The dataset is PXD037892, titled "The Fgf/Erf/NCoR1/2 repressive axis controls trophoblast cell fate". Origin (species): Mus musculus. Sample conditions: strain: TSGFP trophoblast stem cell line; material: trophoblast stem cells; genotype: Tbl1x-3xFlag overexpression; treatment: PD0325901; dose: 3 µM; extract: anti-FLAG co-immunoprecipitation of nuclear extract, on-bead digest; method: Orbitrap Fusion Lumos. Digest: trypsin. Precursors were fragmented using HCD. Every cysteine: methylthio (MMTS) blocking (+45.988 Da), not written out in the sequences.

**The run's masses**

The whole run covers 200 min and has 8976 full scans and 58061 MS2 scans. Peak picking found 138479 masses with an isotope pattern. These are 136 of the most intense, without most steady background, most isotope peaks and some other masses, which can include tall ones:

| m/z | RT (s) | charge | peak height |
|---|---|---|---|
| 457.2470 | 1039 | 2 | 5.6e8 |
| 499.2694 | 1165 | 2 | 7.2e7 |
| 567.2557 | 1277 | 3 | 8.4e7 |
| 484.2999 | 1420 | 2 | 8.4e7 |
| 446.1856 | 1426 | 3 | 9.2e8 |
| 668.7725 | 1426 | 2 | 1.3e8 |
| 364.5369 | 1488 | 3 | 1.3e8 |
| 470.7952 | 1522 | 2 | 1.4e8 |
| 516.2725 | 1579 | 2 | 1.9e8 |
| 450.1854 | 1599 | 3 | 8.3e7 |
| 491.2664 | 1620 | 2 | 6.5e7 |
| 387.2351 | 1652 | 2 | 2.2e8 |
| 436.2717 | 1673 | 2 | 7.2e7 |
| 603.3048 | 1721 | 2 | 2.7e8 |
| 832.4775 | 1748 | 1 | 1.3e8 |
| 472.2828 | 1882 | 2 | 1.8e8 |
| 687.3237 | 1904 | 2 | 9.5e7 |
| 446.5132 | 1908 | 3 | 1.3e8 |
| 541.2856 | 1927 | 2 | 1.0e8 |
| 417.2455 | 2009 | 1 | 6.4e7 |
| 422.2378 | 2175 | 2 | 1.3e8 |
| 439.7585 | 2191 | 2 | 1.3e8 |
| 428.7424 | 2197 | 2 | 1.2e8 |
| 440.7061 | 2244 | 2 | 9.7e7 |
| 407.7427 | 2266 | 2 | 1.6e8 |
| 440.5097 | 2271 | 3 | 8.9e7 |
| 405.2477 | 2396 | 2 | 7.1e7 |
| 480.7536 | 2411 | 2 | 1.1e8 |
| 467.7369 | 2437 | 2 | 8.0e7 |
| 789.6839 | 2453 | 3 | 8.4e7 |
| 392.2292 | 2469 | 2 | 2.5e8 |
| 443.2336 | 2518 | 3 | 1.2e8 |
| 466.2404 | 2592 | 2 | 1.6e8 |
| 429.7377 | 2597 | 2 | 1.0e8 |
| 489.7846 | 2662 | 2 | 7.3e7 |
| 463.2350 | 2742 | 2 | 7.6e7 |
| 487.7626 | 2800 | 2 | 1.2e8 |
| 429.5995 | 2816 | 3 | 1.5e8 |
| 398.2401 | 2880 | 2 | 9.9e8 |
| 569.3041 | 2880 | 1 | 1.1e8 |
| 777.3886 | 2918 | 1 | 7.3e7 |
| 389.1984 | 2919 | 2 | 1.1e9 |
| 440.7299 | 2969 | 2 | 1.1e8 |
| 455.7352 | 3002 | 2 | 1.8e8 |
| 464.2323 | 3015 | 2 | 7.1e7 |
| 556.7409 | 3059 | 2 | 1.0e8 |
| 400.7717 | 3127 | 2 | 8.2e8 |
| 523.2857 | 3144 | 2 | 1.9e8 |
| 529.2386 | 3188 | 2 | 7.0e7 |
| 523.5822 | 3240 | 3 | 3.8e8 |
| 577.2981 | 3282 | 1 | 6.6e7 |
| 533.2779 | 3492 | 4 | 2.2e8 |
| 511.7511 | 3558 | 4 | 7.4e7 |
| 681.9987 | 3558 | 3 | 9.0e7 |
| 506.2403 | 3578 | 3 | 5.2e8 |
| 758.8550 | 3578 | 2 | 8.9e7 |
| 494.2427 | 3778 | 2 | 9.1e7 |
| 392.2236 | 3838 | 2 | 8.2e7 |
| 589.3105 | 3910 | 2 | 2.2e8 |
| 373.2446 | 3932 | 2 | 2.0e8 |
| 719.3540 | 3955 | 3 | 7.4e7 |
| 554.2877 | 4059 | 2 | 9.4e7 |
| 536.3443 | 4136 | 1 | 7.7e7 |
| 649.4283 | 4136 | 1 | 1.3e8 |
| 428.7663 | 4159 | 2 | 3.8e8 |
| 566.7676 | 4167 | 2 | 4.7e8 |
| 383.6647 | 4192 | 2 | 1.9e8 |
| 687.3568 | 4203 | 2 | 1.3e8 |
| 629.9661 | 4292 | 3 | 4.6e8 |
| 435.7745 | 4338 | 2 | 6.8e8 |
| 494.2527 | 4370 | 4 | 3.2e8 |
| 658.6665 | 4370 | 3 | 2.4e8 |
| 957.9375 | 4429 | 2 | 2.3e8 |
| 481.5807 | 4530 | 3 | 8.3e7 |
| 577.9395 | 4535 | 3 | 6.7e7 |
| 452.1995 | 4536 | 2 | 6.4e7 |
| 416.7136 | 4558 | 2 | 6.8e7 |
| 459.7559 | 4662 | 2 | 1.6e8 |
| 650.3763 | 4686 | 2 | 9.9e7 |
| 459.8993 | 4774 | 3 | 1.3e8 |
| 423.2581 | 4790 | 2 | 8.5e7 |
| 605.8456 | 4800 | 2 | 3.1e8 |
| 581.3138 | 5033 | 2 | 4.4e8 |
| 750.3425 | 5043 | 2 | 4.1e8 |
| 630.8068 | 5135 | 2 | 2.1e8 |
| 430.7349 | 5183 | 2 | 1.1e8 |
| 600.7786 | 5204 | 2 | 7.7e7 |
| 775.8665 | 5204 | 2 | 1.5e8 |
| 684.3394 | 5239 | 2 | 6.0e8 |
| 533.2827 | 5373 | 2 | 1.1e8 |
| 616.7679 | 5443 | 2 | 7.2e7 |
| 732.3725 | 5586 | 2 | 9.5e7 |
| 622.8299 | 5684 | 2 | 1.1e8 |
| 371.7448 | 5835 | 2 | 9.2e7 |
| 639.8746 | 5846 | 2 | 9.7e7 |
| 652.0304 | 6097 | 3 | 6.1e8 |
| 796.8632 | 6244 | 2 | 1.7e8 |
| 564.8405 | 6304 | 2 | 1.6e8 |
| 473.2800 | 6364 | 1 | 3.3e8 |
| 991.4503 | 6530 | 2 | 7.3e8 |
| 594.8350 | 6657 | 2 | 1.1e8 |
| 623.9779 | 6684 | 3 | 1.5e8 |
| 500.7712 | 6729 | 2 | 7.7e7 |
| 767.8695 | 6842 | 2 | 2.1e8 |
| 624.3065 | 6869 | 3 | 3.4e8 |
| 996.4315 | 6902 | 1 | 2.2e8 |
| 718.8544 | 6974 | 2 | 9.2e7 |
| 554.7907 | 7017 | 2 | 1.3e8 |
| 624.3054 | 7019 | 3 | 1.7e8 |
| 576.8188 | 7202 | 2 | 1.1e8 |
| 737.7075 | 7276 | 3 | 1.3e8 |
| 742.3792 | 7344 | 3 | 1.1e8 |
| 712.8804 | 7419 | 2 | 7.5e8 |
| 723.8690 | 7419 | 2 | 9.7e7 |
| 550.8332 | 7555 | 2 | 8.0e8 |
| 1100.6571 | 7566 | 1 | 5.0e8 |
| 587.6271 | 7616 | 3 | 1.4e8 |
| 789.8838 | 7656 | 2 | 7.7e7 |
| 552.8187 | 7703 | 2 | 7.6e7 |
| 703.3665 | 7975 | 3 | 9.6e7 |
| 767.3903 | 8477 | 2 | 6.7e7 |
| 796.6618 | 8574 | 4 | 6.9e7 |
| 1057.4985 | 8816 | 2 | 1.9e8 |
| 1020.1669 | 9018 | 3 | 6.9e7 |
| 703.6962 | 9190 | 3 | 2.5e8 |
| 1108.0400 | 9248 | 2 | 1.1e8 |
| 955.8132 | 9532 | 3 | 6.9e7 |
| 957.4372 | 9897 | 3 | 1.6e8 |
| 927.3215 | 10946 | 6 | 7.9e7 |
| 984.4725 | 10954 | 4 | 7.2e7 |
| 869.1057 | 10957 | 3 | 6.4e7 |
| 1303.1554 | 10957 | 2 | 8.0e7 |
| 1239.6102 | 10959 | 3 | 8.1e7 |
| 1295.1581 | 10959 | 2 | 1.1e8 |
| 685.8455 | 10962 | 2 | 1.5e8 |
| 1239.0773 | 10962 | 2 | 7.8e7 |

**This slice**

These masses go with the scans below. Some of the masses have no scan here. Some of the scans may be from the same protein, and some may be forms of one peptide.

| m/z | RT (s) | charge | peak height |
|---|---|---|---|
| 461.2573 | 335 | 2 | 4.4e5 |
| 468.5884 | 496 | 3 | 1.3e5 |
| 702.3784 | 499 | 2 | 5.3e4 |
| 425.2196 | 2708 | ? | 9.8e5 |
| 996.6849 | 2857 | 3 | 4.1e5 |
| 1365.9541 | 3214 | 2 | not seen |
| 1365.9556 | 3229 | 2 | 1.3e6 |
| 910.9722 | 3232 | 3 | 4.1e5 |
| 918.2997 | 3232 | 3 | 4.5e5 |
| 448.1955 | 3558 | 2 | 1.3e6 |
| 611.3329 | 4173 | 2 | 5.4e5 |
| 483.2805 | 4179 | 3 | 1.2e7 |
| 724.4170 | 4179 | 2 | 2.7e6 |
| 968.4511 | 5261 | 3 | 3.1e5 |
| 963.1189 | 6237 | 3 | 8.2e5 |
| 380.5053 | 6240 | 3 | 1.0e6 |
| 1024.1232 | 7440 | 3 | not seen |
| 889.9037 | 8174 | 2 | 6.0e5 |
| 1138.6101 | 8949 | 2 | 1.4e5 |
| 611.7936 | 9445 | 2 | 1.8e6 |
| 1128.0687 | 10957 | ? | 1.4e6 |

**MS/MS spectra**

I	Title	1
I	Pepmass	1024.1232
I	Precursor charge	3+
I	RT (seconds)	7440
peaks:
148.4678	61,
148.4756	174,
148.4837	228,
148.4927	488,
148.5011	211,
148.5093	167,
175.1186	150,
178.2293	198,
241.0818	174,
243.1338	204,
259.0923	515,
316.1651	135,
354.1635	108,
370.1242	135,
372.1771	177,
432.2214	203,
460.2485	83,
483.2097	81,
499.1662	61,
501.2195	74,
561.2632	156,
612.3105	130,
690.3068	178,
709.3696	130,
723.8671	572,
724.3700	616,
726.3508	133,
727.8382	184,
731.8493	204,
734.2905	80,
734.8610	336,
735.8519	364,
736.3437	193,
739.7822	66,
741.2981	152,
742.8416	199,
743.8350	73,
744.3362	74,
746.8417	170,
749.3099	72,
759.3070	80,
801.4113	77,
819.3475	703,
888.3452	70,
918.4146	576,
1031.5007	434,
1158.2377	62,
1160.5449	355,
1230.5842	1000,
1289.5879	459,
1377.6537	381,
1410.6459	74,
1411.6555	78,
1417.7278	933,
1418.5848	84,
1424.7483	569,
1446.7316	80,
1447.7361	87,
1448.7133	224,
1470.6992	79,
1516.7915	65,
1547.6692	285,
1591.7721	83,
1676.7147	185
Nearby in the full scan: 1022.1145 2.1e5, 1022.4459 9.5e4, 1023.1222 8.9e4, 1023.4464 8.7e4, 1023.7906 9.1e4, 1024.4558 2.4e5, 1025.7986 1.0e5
Best hit: no peptide assigned
A peptide near this m/z would explain some peaks: EELEEEEELVEEEEQR, charge 2, m/z 1024.44; its peaks: y1 175.1186, b2 259.0923, b3 372.1771, y3 432.2214, b4 501.2195, y4 561.2632, y5 690.3068, b6 759.3070, y6 819.3475, b7 888.3452, y7 918.4146, y8 1031.5007, y9 1160.5449, y10 1289.5879, y12 1547.6692, y13 1676.7147

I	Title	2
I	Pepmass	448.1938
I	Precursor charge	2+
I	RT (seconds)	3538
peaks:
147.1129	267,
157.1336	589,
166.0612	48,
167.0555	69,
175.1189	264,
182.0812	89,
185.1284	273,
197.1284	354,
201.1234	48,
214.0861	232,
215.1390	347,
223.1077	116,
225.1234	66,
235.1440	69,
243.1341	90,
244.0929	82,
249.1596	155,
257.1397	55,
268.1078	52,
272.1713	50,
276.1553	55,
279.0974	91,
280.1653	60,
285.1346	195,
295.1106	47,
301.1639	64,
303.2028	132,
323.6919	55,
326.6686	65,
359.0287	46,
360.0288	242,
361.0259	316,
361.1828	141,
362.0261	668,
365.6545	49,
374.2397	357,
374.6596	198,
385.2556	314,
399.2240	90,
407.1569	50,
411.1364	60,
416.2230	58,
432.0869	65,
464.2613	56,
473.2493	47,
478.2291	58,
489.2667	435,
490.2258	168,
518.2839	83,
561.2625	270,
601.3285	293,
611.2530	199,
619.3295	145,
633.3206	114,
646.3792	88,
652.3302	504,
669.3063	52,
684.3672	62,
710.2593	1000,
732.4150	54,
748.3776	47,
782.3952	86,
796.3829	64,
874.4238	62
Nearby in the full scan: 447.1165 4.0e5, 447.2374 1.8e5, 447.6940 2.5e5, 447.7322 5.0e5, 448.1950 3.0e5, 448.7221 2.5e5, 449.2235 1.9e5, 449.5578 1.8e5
Best hit: ALCAEADR isolated at M+1
Confidence in the match: long shot
Next best: FHSLCDK (long shot)
Another sequence also explains some of the peaks.
Matched peaks (first sequence):
m/z 157.1336: a2
m/z 175.1189: y1
m/z 185.1284: b2
m/z 361.1828: y3
m/z 490.2258: y4
m/z 561.2625: y5
m/z 710.2593: y6

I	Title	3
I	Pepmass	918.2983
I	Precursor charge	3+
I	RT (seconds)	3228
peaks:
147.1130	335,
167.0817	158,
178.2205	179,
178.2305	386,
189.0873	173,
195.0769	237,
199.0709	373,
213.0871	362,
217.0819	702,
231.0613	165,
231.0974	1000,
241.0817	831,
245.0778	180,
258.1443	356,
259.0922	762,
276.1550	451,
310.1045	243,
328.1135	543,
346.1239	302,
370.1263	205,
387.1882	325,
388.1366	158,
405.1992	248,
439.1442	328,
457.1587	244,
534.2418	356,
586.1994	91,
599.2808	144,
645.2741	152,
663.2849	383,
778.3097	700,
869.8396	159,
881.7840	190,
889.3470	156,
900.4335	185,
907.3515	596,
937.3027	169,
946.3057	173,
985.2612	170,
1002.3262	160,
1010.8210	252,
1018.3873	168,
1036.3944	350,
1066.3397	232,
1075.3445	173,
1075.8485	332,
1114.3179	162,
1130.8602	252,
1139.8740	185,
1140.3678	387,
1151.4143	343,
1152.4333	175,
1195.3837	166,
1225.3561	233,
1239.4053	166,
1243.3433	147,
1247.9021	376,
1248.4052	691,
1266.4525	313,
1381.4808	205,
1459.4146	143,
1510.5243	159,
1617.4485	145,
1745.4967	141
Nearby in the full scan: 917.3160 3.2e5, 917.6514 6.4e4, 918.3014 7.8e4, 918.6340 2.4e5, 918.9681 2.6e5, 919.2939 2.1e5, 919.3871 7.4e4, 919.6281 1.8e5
Best hit: EESEEEEEDDEDDDEEDEEEEK, carrying a sodium ion in place of a proton (+21.982 Da) at an undetermined site
Confidence in the match: very likely
Matched peaks:
m/z 147.1130: y1
m/z 189.0873: ES-CO internal
m/z 199.0709: ES-H2O internal
m/z 217.0819: ES internal
m/z 231.0613: DD internal
m/z 231.0974: a2
m/z 241.0817: b2-H2O
m/z 245.0778: DE internal
m/z 258.1443: y2-H2O
m/z 259.0922: b2
m/z 276.1550: y2
m/z 328.1135: b3-H2O
m/z 346.1239: b3
m/z 370.1263: EEE-H2O internal
m/z 387.1882: y3-H2O
m/z 388.1366: EEE internal
m/z 405.1992: y3
m/z 457.1587: b4-H2O
m/z 534.2418: y4
m/z 586.1994: b5-H2O
m/z 645.2741: y5-H2O
m/z 663.2849: y5
m/z 778.3097: y6
m/z 881.7840: y14^2
m/z 889.3470: y7-H2O
m/z 907.3515: y7
m/z 937.3027: y15-H2O^2
m/z 946.3057: y15^2
m/z 1010.8210: y16^2
m/z 1018.3873: y8-H2O
m/z 1036.3944: y8
m/z 1066.3397: y17-H2O^2
m/z 1075.3445: y17^2
m/z 1075.8485: y17^2 13C
m/z 1130.8602: y18-H2O^2
m/z 1139.8740: y18^2
m/z 1140.3678: y18^2 13C
m/z 1151.4143: y9
m/z 1195.3837: y19-H2O^2
m/z 1225.3561: b10-H2O
m/z 1239.4053: y20-NH3^2
m/z 1247.9021: y20^2
m/z 1248.4052: y20^2 13C
m/z 1266.4525: y10
m/z 1381.4808: y11
m/z 1510.5243: y12

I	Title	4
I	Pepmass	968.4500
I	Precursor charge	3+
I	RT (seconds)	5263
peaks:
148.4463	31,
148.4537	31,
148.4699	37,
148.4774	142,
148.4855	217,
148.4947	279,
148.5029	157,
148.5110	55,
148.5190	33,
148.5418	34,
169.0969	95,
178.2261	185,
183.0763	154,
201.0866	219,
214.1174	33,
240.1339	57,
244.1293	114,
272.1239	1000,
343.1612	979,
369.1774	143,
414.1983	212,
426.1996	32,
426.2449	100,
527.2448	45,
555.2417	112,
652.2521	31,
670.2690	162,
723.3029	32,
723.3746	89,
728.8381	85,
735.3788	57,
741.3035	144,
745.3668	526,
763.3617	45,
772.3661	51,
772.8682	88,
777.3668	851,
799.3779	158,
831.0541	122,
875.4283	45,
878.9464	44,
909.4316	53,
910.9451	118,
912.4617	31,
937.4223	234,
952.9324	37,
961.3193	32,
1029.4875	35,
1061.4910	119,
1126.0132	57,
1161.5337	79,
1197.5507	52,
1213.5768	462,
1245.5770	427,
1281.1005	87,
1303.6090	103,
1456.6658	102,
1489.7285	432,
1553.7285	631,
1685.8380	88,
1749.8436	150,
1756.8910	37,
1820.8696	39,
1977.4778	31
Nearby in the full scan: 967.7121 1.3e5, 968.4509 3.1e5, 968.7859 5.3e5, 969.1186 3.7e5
Best hit: [Acetyl]-SAAAAPAAEGEDAPVPPSSEKEPEM[Oxidation]PGPR
Confidence in the match: very likely
Matched peaks:
m/z 169.0969: AP internal
m/z 183.0763: b2-H2O
m/z 201.0866: b2
m/z 214.1174: AAA internal
m/z 240.1339: AAP internal
m/z 244.1293: a3
m/z 272.1239: b3
m/z 343.1612: b4
m/z 369.1774: PAAE internal
m/z 414.1983: b5
m/z 426.1996: PAAEG internal
m/z 426.2449: y4
m/z 555.2417: PAAEGE internal
m/z 728.8381: y13^2
m/z 735.3788: y7-CH4SO
m/z 745.3668: y14-CH4SO^2
m/z 777.3668: y14^2
m/z 799.3779: y7
m/z 875.4283: y16^2
m/z 878.9464: y17-CH4SO^2
m/z 910.9451: y17^2
m/z 1029.4875: y20-CH4SO^2
m/z 1061.4910: y20^2
m/z 1126.0132: y21^2
m/z 1161.5337: y22^2
m/z 1213.5768: y24-CH4SO^2
m/z 1245.5770: y24^2
m/z 1281.1005: y25^2
m/z 1456.6658: y13
m/z 1489.7285: y14-CH4SO
m/z 1553.7285: y14
m/z 1685.8380: y16-CH4SO
m/z 1749.8436: y16
m/z 1756.8910: y17-CH4SO
m/z 1820.8696: y17

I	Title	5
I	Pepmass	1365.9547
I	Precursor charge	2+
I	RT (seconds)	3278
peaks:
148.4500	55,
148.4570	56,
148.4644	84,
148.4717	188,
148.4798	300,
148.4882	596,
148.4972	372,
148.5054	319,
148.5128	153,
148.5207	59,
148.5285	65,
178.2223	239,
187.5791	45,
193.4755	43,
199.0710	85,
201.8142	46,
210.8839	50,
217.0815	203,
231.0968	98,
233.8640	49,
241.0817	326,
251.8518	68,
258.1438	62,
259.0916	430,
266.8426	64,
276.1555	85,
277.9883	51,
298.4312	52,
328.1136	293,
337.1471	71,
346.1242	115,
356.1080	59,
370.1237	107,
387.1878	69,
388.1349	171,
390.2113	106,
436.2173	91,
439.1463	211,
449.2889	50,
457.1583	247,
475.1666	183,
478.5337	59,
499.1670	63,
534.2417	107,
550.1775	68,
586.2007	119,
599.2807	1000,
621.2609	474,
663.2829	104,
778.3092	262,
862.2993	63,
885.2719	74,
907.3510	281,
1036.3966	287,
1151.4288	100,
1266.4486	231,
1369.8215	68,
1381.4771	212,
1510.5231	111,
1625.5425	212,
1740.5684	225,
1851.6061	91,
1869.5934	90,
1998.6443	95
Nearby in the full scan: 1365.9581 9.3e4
Relative to scan 3, this peptide measures about 21.98 Da lighter. Recurring here: that scan's y5, y6, y7, y8, y9, y10, y11 and y12.
Best hit: EESEEEEEDDEDDDEEDEEEEK
Confidence in the match: near certain
Matched peaks:
m/z 199.0710: ES-H2O internal
m/z 217.0815: ES internal
m/z 231.0968: a2
m/z 241.0817: b2-H2O
m/z 258.1438: y2-H2O
m/z 259.0916: b2
m/z 276.1555: y2
m/z 328.1136: b3-H2O
m/z 346.1242: b3
m/z 370.1237: EEE-H2O internal
m/z 387.1878: y3-H2O
m/z 388.1349: EEE internal
m/z 457.1583: b4-H2O
m/z 475.1666: b4
m/z 534.2417: y4
m/z 586.2007: b5-H2O
m/z 663.2829: y5
m/z 778.3092: y6
m/z 862.2993: b7
m/z 907.3510: y7
m/z 1036.3966: y8
m/z 1151.4288: y9
m/z 1266.4486: y10
m/z 1381.4771: y11
m/z 1510.5231: y12
m/z 1625.5425: y13
m/z 1740.5684: y14
m/z 1851.6061: y15-H2O
m/z 1998.6443: y16

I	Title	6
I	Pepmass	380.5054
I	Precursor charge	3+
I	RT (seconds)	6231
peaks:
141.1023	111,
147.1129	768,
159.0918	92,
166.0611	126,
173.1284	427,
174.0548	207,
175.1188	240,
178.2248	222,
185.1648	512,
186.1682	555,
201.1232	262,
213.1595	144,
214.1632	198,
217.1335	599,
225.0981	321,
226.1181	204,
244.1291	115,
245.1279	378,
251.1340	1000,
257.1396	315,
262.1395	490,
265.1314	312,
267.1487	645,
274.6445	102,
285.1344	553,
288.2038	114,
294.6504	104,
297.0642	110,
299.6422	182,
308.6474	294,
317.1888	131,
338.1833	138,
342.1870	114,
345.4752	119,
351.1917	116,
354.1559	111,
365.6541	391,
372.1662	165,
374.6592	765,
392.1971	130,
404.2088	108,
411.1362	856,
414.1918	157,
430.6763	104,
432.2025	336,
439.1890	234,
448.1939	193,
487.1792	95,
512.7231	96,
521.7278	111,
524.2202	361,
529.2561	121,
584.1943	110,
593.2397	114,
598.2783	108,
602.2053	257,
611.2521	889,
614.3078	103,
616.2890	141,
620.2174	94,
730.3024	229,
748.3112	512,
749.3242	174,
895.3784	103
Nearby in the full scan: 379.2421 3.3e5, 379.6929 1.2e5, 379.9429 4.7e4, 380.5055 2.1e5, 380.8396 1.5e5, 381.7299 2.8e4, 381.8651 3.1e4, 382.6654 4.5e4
Best hit: PFFHSLCDK
Confidence in the match: near certain
Matched peaks:
m/z 147.1129: y1
m/z 173.1284: SL-CO internal
m/z 201.1232: SL internal
m/z 217.1335: a2
m/z 225.0981: HS internal
m/z 244.1291: y2-H2O
m/z 245.1279: b2
m/z 257.1396: FH-CO internal
m/z 262.1395: y2
m/z 265.1314: b4^2
m/z 285.1344: FH internal
m/z 299.6422: b5-H2O^2
m/z 308.6474: b5^2
m/z 338.1833: HSL internal
m/z 354.1559: FHS-H2O internal
m/z 365.6541: y6-H2O^2
m/z 372.1662: FHS internal
m/z 374.6592: y6^2
m/z 392.1971: b3
m/z 411.1362: y3
m/z 432.2025: FFH internal
m/z 439.1890: y7-H2O^2
m/z 448.1939: y7^2
m/z 487.1792: HSLC internal
m/z 512.7231: y8-H2O^2
m/z 521.7278: y8^2
m/z 524.2202: y4
m/z 529.2561: b4
m/z 593.2397: y5-H2O
m/z 598.2783: b5-H2O
m/z 611.2521: y5
m/z 616.2890: b5
m/z 730.3024: y6-H2O
m/z 748.3112: y6
m/z 895.3784: y7

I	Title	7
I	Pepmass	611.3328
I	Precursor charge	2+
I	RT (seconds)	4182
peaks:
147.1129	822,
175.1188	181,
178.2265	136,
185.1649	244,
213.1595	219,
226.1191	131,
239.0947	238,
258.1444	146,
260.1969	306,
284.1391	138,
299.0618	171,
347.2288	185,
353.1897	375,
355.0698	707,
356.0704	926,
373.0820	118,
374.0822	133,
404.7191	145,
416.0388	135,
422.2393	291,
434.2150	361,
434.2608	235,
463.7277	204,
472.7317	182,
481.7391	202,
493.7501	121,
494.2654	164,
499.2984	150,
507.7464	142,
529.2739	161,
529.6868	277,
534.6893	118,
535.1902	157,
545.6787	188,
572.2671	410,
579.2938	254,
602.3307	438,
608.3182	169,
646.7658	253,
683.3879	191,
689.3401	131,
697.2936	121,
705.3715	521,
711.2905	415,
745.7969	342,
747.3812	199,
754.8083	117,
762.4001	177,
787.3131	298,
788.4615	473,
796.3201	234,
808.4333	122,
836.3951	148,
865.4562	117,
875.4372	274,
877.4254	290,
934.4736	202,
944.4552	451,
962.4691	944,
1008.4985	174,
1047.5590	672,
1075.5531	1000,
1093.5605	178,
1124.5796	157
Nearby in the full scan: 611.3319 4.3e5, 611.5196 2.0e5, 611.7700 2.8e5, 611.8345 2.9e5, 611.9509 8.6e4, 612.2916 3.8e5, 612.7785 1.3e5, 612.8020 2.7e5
Best hit: YNRPGTVSSLK
Confidence in the match: near certain
Matched peaks:
m/z 147.1129: y1
m/z 258.1444: GTV internal
m/z 260.1969: y2
m/z 347.2288: y3
m/z 434.2150: b3
m/z 434.2608: y4
m/z 472.7317: b9-H2O^2
m/z 481.7391: b9^2
m/z 529.2739: b10-H2O^2
m/z 602.3307: prec-H2O^2
m/z 689.3401: b6
m/z 875.4372: b8
m/z 934.4736: a9
m/z 944.4552: b9-H2O
m/z 962.4691: b9
m/z 1047.5590: a10
m/z 1075.5531: b10

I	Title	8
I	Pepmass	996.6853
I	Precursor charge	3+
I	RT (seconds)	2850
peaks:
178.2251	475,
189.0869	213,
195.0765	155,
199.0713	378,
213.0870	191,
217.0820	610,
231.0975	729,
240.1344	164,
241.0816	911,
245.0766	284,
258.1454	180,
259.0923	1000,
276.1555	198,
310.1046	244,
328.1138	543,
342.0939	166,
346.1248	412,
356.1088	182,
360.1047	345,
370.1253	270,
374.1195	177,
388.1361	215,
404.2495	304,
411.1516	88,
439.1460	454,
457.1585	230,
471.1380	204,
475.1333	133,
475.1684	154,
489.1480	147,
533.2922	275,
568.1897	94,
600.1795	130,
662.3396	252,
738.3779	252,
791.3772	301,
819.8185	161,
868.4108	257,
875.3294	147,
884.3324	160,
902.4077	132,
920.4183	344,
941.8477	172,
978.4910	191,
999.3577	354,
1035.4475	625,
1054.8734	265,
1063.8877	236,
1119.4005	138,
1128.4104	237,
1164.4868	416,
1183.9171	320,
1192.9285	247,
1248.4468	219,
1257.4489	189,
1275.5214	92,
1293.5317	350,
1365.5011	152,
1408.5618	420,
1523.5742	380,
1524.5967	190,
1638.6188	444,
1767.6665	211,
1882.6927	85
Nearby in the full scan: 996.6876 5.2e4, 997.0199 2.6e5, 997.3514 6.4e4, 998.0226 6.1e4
Against scan 5, this peptide measures about 257.14 Da heavier. Shared peaks include scan 5's b2, b3, b4 and y2. Shifted by that mass: scan 5's y4 to 791.3772 (y6 here), y5 to 920.4183 (y7 here), y6 to 1035.4475 (y8 here), y7 to 1164.4868 (y9 here), y8 to 1293.5317 (y10 here).
Best hit: EESEEEEEDDEDDDEEDEEEEKEK
Confidence in the match: near certain
Matched peaks:
m/z 189.0869: ES-CO internal
m/z 199.0713: ES-H2O internal
m/z 217.0820: ES internal
m/z 231.0975: a2
m/z 241.0816: b2-H2O
m/z 245.0766: ED internal
m/z 258.1454: y2-H2O
m/z 259.0923: b2
m/z 276.1555: y2
m/z 328.1138: b3-H2O
m/z 342.0939: EDD-H2O internal
m/z 346.1248: b3
m/z 356.1088: EED-H2O internal
m/z 360.1047: EDD internal
m/z 370.1253: EEE-H2O internal
m/z 374.1195: EED internal
m/z 388.1361: EEE internal
m/z 404.2495: y3
m/z 457.1585: b4-H2O
m/z 475.1333: DDED internal
m/z 475.1684: b4
m/z 489.1480: EEDD internal
m/z 533.2922: y4
m/z 662.3396: y5
m/z 791.3772: y6
m/z 819.8185: y13^2
m/z 875.3294: y14-H2O^2
m/z 884.3324: y14^2
m/z 902.4077: y7-H2O
m/z 920.4183: y7
m/z 941.8477: y15^2
m/z 999.3577: y16^2
m/z 1035.4475: y8
m/z 1054.8734: y17-H2O^2
m/z 1063.8877: y17^2
m/z 1119.4005: y18-H2O^2
m/z 1128.4104: y18^2
m/z 1164.4868: y9
m/z 1183.9171: y19-H2O^2
m/z 1192.9285: y19^2
m/z 1248.4468: y20-H2O^2
m/z 1257.4489: y20^2
m/z 1275.5214: y10-H2O
m/z 1293.5317: y10
m/z 1365.5011: y22^2
m/z 1408.5618: y11
m/z 1523.5742: y12
m/z 1638.6188: y13
m/z 1767.6665: y14
m/z 1882.6927: y15

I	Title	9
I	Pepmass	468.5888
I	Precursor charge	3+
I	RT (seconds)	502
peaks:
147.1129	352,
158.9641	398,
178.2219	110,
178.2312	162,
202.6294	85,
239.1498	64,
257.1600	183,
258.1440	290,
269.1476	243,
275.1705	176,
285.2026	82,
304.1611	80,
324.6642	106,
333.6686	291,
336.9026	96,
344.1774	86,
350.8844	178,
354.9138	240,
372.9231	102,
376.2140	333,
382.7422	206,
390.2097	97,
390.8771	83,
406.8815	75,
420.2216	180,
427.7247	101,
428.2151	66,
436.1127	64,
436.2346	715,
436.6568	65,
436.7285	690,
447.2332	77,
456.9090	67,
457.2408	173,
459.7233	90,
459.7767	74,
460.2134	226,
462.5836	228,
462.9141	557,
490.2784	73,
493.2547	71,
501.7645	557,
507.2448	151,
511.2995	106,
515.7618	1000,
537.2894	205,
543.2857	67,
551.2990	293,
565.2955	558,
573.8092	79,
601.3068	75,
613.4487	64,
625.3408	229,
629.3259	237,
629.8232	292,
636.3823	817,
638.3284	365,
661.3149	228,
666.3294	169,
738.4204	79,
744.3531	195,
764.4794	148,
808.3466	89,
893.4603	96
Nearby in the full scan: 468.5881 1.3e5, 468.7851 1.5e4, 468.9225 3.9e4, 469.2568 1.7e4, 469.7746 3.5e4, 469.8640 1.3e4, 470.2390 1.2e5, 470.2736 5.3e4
Best hit: RKHDEINHVQK
Confidence in the match: near certain
Matched peaks:
m/z 147.1129: y1
m/z 202.6294: b3-H2O^2
m/z 257.1600: y2-H2O
m/z 258.1440: y2-NH3
m/z 269.1476: b4^2
m/z 275.1705: y2
m/z 285.2026: b2
m/z 324.6642: b5-H2O^2
m/z 333.6686: b5^2
m/z 390.2097: b6^2
m/z 447.2332: b7^2
m/z 462.5836: prec-H2O^3
m/z 462.9141: prec-NH3^3
m/z 507.2448: b8-NH3^2
m/z 511.2995: y4
m/z 515.7618: b8^2
m/z 537.2894: b4
m/z 565.2955: b9^2
m/z 625.3408: y5
m/z 629.3259: b10^2
m/z 629.8232: b10^2 13C
m/z 666.3294: b5
m/z 738.4204: y6
m/z 893.4603: b7

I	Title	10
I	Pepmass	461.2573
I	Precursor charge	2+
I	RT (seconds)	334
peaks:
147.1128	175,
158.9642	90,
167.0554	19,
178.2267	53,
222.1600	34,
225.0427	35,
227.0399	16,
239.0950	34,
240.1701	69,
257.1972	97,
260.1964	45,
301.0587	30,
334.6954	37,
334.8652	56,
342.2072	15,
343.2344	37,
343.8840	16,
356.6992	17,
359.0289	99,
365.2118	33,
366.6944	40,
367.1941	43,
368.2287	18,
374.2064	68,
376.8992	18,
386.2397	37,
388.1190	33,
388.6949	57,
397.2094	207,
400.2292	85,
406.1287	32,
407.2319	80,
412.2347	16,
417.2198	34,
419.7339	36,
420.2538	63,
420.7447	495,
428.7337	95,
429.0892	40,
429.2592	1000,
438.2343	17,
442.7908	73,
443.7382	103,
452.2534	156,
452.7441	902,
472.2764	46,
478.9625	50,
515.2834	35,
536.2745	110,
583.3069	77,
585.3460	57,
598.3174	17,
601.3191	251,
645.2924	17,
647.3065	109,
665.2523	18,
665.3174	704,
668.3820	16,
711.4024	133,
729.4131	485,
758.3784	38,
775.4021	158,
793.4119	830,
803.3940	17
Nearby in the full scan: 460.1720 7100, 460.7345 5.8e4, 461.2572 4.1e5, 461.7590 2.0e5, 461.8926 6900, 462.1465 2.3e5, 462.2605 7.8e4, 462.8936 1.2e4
Best hit: KKEEM[Oxidation]LK
Confidence in the match: near certain
Matched peaks:
m/z 147.1128: y1
m/z 240.1701: b2-NH3
m/z 257.1972: b2
m/z 260.1964: y2
m/z 343.2344: y3-CH4SO
m/z 365.2118: y6-CH4SO^2
m/z 368.2287: b3-H2O
m/z 386.2397: b3
m/z 388.1190: EEM[Oxidation]-H2O internal
m/z 388.6949: y6-NH3^2
m/z 397.2094: y6^2
m/z 406.1287: EEM[Oxidation] internal
m/z 407.2319: y3
m/z 429.2592: prec-CH4SO^2
m/z 452.2534: prec-H2O^2
m/z 452.7441: prec-NH3^2
m/z 472.2764: y4-CH4SO
m/z 515.2834: b4
m/z 536.2745: y4
m/z 598.3174: b5-CH4SO
m/z 601.3191: y5-CH4SO
m/z 645.2924: b5-NH3
m/z 647.3065: y5-H2O
m/z 665.3174: y5
m/z 711.4024: b6-CH4SO
m/z 729.4131: y6-CH4SO
m/z 758.3784: b6-NH3
m/z 775.4021: b6
m/z 793.4119: y6

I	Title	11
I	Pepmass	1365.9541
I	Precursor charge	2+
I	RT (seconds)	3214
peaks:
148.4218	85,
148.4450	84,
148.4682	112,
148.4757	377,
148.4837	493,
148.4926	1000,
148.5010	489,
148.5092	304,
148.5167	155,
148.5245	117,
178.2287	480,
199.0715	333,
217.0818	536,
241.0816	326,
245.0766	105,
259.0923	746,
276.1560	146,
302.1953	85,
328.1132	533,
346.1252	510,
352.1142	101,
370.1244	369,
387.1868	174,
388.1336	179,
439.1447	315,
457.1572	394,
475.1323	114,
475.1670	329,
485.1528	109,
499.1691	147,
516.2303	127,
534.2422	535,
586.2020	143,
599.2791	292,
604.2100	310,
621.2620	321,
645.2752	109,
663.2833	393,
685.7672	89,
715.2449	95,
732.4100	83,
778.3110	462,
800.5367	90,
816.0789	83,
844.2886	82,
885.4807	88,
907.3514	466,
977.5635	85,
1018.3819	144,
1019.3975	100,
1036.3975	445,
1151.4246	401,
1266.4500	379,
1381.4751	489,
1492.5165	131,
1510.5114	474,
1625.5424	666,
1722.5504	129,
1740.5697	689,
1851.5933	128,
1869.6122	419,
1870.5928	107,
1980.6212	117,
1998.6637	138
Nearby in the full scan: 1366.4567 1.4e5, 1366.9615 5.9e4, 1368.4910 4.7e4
The same precursor as scan 5. Shared peaks include scan 5's y8, y9, y10, y11, y12, y13, y14 and y16.
Best hit: EESEEEEEDDEDDDEEDEEEEK
Confidence in the match: near certain
Matched peaks:
m/z 199.0715: ES-H2O internal
m/z 217.0818: ES internal
m/z 241.0816: b2-H2O
m/z 245.0766: ED internal
m/z 259.0923: b2
m/z 276.1560: y2
m/z 328.1132: b3-H2O
m/z 346.1252: b3
m/z 370.1244: EEE-H2O internal
m/z 387.1868: y3-H2O
m/z 388.1336: EEE internal
m/z 457.1572: b4-H2O
m/z 475.1323: DDED internal
m/z 475.1670: b4
m/z 516.2303: y4-H2O
m/z 534.2422: y4
m/z 586.2020: b5-H2O
m/z 604.2100: b5
m/z 645.2752: y5-H2O
m/z 663.2833: y5
m/z 715.2449: b6-H2O
m/z 778.3110: y6
m/z 844.2886: b7-H2O
m/z 907.3514: y7
m/z 1018.3819: y8-H2O
m/z 1036.3975: y8
m/z 1151.4246: y9
m/z 1266.4500: y10
m/z 1381.4751: y11
m/z 1492.5165: y12-H2O
m/z 1510.5114: y12
m/z 1625.5424: y13
m/z 1722.5504: y14-H2O
m/z 1740.5697: y14
m/z 1851.5933: y15-H2O
m/z 1869.6122: y15
m/z 1998.6637: y16

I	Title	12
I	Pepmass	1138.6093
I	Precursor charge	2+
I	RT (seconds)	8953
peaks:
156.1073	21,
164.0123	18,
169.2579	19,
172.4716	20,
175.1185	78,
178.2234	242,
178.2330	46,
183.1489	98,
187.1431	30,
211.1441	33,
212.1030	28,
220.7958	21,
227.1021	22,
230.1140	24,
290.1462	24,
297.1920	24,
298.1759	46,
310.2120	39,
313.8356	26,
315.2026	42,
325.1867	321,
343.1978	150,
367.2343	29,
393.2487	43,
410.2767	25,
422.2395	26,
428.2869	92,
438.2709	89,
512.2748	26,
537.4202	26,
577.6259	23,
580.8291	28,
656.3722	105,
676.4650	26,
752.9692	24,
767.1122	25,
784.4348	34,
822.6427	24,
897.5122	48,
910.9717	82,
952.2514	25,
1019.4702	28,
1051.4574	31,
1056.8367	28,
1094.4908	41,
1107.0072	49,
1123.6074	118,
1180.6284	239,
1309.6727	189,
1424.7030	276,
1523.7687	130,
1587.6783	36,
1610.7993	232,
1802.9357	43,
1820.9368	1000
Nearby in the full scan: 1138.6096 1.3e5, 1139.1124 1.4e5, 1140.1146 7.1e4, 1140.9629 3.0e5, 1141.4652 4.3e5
Best hit: LGATIPLSVDEGPELQGPVIDR
Confidence in the match: near certain
Matched peaks:
m/z 175.1185: y1
m/z 183.1489: IP-CO internal
m/z 211.1441: IP internal
m/z 212.1030: GAT-H2O internal
m/z 227.1021: PE internal
m/z 230.1140: GAT internal
m/z 290.1462: y2
m/z 298.1759: PLS internal
m/z 310.2120: PVI internal
m/z 315.2026: a4
m/z 325.1867: b4-H2O
m/z 343.1978: b4
m/z 367.2343: GPVI internal
m/z 438.2709: b5-H2O
m/z 512.2748: PLSVD internal
m/z 656.3722: y6
m/z 784.4348: y7
m/z 897.5122: y8
m/z 910.9717: y17^2
m/z 1123.6074: y10
m/z 1180.6284: y11
m/z 1309.6727: y12
m/z 1424.7030: y13
m/z 1523.7687: y14
m/z 1610.7993: y15
m/z 1802.9357: y17-H2O
m/z 1820.9368: y17

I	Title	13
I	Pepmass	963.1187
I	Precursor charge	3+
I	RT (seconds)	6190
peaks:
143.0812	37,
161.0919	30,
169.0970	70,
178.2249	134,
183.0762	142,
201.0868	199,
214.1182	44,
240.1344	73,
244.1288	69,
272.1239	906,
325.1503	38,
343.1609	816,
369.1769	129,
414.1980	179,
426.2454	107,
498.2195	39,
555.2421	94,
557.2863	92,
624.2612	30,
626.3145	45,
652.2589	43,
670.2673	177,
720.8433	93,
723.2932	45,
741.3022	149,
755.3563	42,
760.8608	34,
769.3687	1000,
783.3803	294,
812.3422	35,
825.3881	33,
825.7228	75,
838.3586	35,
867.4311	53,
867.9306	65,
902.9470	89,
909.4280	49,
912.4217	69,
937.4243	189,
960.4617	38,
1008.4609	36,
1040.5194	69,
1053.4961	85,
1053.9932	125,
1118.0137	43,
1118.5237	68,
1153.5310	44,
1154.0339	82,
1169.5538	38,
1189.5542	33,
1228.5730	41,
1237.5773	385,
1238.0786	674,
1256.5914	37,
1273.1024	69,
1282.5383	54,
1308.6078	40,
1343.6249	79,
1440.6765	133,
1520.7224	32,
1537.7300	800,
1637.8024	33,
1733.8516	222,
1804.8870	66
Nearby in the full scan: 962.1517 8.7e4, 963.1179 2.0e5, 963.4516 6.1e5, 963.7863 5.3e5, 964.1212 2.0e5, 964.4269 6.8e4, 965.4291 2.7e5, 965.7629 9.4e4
Compared with scan 4, this peptide measures about 15.99 Da lighter. Recurring here: scan 4's b2, b3, b4, b5 and y4. Moved by the same mass, divided by the ion's charge: that scan's y7 to 783.3803, y13 to 1440.6765, y13^2 to 720.8433, y14 to 1537.7300, y14^2 to 769.3687.
Best hit: [Acetyl]-SAAAAPAAEGEDAPVPPSSEKEPEMPGPR
Confidence in the match: near certain
Matched peaks:
m/z 143.0812: AA internal
m/z 169.0970: AP internal
m/z 183.0762: b2-H2O
m/z 201.0868: b2
m/z 214.1182: AAA internal
m/z 240.1344: AAP internal
m/z 244.1288: a3
m/z 272.1239: b3
m/z 325.1503: b4-H2O
m/z 343.1609: b4
m/z 369.1769: PAAE internal
m/z 414.1980: b5
m/z 426.2454: y4
m/z 498.2195: PPSSE internal
m/z 555.2421: PAAEGE internal
m/z 557.2863: y5
m/z 626.3145: PPSSEK internal
m/z 720.8433: y13^2
m/z 760.8608: y14-NH3^2
m/z 769.3687: y14^2
m/z 783.3803: y7
m/z 867.4311: y16^2
m/z 867.9306: y16^2 13C
m/z 902.9470: y17^2
m/z 912.4217: y8
m/z 960.4617: y18^2
m/z 1040.5194: y9
m/z 1053.4961: y20^2
m/z 1053.9932: y20^2 13C
m/z 1118.0137: y21^2
m/z 1118.5237: y21^2 13C
m/z 1153.5310: y22^2
m/z 1154.0339: y22^2 13C
m/z 1169.5538: y10
m/z 1228.5730: y24-H2O^2
m/z 1237.5773: y24^2
m/z 1238.0786: y24^2 13C
m/z 1256.5914: y11
m/z 1273.1024: y25^2
m/z 1343.6249: y12
m/z 1440.6765: y13
m/z 1537.7300: y14
m/z 1733.8516: y16
m/z 1804.8870: y17

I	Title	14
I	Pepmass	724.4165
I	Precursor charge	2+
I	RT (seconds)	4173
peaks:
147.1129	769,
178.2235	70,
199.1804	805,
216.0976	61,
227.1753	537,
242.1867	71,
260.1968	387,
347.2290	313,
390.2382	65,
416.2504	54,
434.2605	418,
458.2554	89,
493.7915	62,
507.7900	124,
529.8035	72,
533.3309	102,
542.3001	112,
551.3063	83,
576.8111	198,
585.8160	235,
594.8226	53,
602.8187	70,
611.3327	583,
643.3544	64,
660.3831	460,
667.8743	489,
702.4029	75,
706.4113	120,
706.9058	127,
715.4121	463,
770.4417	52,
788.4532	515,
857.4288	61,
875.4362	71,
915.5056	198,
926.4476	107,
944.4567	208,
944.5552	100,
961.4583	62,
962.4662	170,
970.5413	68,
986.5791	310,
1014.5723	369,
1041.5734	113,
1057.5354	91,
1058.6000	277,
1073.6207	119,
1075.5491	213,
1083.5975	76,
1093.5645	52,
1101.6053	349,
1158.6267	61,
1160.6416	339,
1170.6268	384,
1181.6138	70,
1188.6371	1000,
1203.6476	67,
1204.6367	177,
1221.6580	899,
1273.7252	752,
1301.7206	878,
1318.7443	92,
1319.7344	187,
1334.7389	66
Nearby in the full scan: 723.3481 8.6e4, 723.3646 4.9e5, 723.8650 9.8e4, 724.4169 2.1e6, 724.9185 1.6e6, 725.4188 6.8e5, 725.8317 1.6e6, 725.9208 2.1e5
Relative to scan 7, this peptide measures about 226.17 Da heavier. The peaks in common include that scan's y1, y2, y3 and y4. Moved by the same mass, divided by the ion's charge: that scan's b3 to 660.3831 (b5 here), b6 to 915.5056 (b8 here), b8 to 1101.6053 (b10 here), b9 to 1188.6371 (b11 here), b9^2 to 594.8226 (b11^2 here).
Best hit: LLYNRPGTVSSLK
Confidence in the match: near certain
Matched peaks:
m/z 147.1129: y1
m/z 199.1804: a2
m/z 227.1753: b2
m/z 242.1867: y2-H2O
m/z 260.1968: y2
m/z 347.2290: y3
m/z 390.2382: b3
m/z 416.2504: y4-H2O
m/z 434.2605: y4
m/z 458.2554: b8^2
m/z 507.7900: b9^2
m/z 529.8035: y10^2
m/z 533.3309: y5
m/z 542.3001: b10-H2O^2
m/z 551.3063: b10^2
m/z 585.8160: b11-H2O^2
m/z 594.8226: b11^2
m/z 602.8187: y11-NH3^2
m/z 611.3327: y11^2
m/z 643.3544: b5-NH3
m/z 660.3831: b5
m/z 667.8743: y12^2
m/z 715.4121: prec-H2O^2
m/z 770.4417: y8-H2O
m/z 788.4532: y8
m/z 915.5056: b8
m/z 944.5552: y9
m/z 986.5791: a9
m/z 1014.5723: b9
m/z 1041.5734: y10-NH3
m/z 1058.6000: y10
m/z 1083.5975: b10-H2O
m/z 1101.6053: b10
m/z 1160.6416: a11
m/z 1170.6268: b11-H2O
m/z 1188.6371: b11
m/z 1203.6476: y11-H2O
m/z 1204.6367: y11-NH3
m/z 1221.6580: y11
m/z 1273.7252: a12
m/z 1301.7206: b12
m/z 1334.7389: y12

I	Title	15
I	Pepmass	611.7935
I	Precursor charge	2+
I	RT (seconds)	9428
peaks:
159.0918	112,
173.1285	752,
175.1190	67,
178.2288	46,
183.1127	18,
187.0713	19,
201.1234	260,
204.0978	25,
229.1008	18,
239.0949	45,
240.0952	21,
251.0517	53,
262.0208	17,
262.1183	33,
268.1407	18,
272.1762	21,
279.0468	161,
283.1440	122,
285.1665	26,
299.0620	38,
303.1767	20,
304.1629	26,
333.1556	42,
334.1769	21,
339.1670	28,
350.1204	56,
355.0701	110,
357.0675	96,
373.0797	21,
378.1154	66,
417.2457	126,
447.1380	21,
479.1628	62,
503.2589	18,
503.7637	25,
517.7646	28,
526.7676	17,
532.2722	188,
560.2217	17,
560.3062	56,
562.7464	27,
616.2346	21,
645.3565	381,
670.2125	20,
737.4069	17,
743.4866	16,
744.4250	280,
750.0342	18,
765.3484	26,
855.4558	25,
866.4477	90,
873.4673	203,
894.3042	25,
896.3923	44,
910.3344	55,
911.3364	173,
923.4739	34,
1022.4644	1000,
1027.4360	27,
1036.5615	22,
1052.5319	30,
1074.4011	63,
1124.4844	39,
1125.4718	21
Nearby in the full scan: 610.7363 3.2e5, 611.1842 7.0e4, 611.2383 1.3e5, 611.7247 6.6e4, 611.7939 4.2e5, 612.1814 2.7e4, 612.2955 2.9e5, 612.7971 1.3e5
Best hit: SICEVLDLER
Confidence in the match: near certain
Matched peaks:
m/z 173.1285: a2
m/z 175.1190: y1
m/z 183.1127: b2-H2O
m/z 201.1234: b2
m/z 251.0517: CE-CO internal
m/z 279.0468: CE internal
m/z 304.1629: y2
m/z 350.1204: b3
m/z 378.1154: CEV internal
m/z 417.2457: y3
m/z 479.1628: b4
m/z 532.2722: y4
m/z 560.2217: b5-H2O
m/z 645.3565: y5
m/z 744.4250: y6
m/z 855.4558: y7-H2O
m/z 873.4673: y7
m/z 1022.4644: y8

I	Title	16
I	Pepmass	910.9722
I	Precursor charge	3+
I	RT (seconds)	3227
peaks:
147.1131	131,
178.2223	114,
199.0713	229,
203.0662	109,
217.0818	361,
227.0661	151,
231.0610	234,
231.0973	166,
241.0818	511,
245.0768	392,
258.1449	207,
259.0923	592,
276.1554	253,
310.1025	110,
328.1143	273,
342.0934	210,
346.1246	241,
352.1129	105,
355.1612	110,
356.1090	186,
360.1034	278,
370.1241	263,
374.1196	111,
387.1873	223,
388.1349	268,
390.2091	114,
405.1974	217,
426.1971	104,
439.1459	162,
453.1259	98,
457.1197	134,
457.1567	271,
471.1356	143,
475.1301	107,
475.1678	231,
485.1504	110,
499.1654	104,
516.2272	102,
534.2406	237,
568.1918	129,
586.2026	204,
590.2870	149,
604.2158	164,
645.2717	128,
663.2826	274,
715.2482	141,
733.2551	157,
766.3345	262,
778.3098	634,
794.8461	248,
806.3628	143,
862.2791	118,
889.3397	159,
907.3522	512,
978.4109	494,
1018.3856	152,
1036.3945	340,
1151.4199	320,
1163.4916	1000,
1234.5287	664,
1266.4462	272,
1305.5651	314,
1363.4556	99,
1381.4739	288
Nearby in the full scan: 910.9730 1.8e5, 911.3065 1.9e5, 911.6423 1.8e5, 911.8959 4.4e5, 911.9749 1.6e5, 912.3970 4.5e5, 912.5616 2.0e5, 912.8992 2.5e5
The same neutral mass as scan 5, at another charge. Shared peaks include that scan's y4, y5, y6, y7, y8, y9, y10 and y11.
Best hit: EESEEEEEDDEDDDEEDEEEEK
Confidence in the match: near certain
Matched peaks:
m/z 147.1131: y1
m/z 199.0713: ES-H2O internal
m/z 203.0662: DD-CO internal
m/z 217.0818: ES internal
m/z 227.0661: ED-H2O internal
m/z 231.0610: DD internal
m/z 231.0973: a2
m/z 241.0818: b2-H2O
m/z 245.0768: ED internal
m/z 258.1449: y2-H2O
m/z 259.0923: b2
m/z 276.1554: y2
m/z 328.1143: b3-H2O
m/z 342.0934: EDD-H2O internal
m/z 346.1246: b3
m/z 356.1090: EED-H2O internal
m/z 360.1034: EDD internal
m/z 370.1241: EEE-H2O internal
m/z 374.1196: EED internal
m/z 387.1873: y3-H2O
m/z 388.1349: EEE internal
m/z 405.1974: y3
m/z 457.1567: b4-H2O
m/z 475.1301: DDED internal
m/z 475.1678: b4
m/z 516.2272: y4-H2O
m/z 534.2406: y4
m/z 586.2026: b5-H2O
m/z 645.2717: y5-H2O
m/z 663.2826: y5
m/z 715.2482: b6-H2O
m/z 733.2551: b6
m/z 778.3098: y6
m/z 889.3397: y7-H2O
m/z 907.3522: y7
m/z 1018.3856: y8-H2O
m/z 1036.3945: y8
m/z 1151.4199: y9
m/z 1266.4462: y10
m/z 1363.4556: y11-H2O
m/z 1381.4739: y11
Further peaks fit a co-eluting peptide: YAGPEAAGQGDTDAEAGSR, charge 2, m/z 911.90; its peaks: y4 390.2091, y6 590.2870, y8 806.3628, y10 978.4109, y12 1163.4916, y13 1234.5287, y14 1305.5651

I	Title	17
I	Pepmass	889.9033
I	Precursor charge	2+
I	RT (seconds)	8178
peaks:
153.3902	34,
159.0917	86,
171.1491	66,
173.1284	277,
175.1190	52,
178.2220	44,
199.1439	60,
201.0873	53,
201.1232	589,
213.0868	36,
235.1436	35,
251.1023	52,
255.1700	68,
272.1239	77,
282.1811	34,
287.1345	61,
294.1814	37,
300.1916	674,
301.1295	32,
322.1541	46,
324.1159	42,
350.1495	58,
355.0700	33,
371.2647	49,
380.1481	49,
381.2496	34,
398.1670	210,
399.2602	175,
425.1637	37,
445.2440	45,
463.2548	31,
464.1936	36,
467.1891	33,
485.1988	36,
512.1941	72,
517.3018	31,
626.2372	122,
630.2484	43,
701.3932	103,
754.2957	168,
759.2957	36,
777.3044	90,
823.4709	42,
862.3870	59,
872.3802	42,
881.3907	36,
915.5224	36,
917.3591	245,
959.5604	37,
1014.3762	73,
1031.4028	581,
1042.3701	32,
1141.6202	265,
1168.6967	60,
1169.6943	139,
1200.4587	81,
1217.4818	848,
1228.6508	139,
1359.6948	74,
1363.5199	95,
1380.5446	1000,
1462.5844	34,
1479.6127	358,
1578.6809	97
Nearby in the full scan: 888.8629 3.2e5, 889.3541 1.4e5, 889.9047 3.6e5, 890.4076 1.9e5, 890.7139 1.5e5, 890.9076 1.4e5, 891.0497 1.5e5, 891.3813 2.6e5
Best hit: no peptide assigned
A peptide near this m/z would explain some peaks: AEAFMSPETLPSLGTAR, charge 2, m/z 889.44; its peaks: y1 175.1190, b2 201.0873, b3 272.1239, y7 701.3932, y9 915.5224, y11 1141.6202, y12 1228.6508, y13 1359.6948

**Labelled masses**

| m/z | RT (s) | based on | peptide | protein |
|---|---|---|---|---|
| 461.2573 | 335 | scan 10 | KKEEM[Oxidation]LK | Dek |
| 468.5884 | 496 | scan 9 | RKHDEINHVQK | Kat8 |
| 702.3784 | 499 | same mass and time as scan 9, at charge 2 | RKHDEINHVQK | Kat8 |
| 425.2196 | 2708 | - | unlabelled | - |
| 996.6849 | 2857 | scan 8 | EESEEEEEDDEDDDEEDEEEEKEK | Dek |
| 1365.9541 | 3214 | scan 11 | EESEEEEEDDEDDDEEDEEEEK | Dek |
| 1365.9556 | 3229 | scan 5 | EESEEEEEDDEDDDEEDEEEEK | Dek |
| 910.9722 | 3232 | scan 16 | EESEEEEEDDEDDDEEDEEEEK | Dek |
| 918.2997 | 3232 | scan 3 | EESEEEEEDDEDDDEEDEEEEK + a sodium ion in place of a proton (+21.982 Da) (site open) | Dek |
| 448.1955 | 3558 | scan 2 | ALCAEADR isolated at M+1 (only a guess) | Sptan1, if the peptide is right |
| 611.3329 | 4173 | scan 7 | YNRPGTVSSLK | Dek |
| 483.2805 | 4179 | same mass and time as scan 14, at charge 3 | LLYNRPGTVSSLK | Dek |
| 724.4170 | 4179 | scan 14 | LLYNRPGTVSSLK | Dek |
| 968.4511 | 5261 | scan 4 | [Acetyl]-SAAAAPAAEGEDAPVPPSSEKEPEM[Oxidation]PGPR | Dek |
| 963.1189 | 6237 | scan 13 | [Acetyl]-SAAAAPAAEGEDAPVPPSSEKEPEMPGPR | Dek |
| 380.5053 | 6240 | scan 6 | PFFHSLCDK | Txn |
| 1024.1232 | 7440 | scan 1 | unlabelled | - |
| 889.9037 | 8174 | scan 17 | unlabelled | - |
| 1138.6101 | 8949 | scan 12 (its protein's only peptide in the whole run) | LGATIPLSVDEGPELQGPVIDR | Polr1h (rests on one peptide) |
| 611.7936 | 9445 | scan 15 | SICEVLDLER | Dek |
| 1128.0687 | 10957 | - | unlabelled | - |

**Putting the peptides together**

- Scans 3, 4, 5, 7, 8, 10, 11, 13, 14, 15 and 16: 7 peptides of Protein DEK (Dek, Q7TNV0). These scans cover residues 2-54, 116-128, 148-154 and 163-172 of its 380 residues.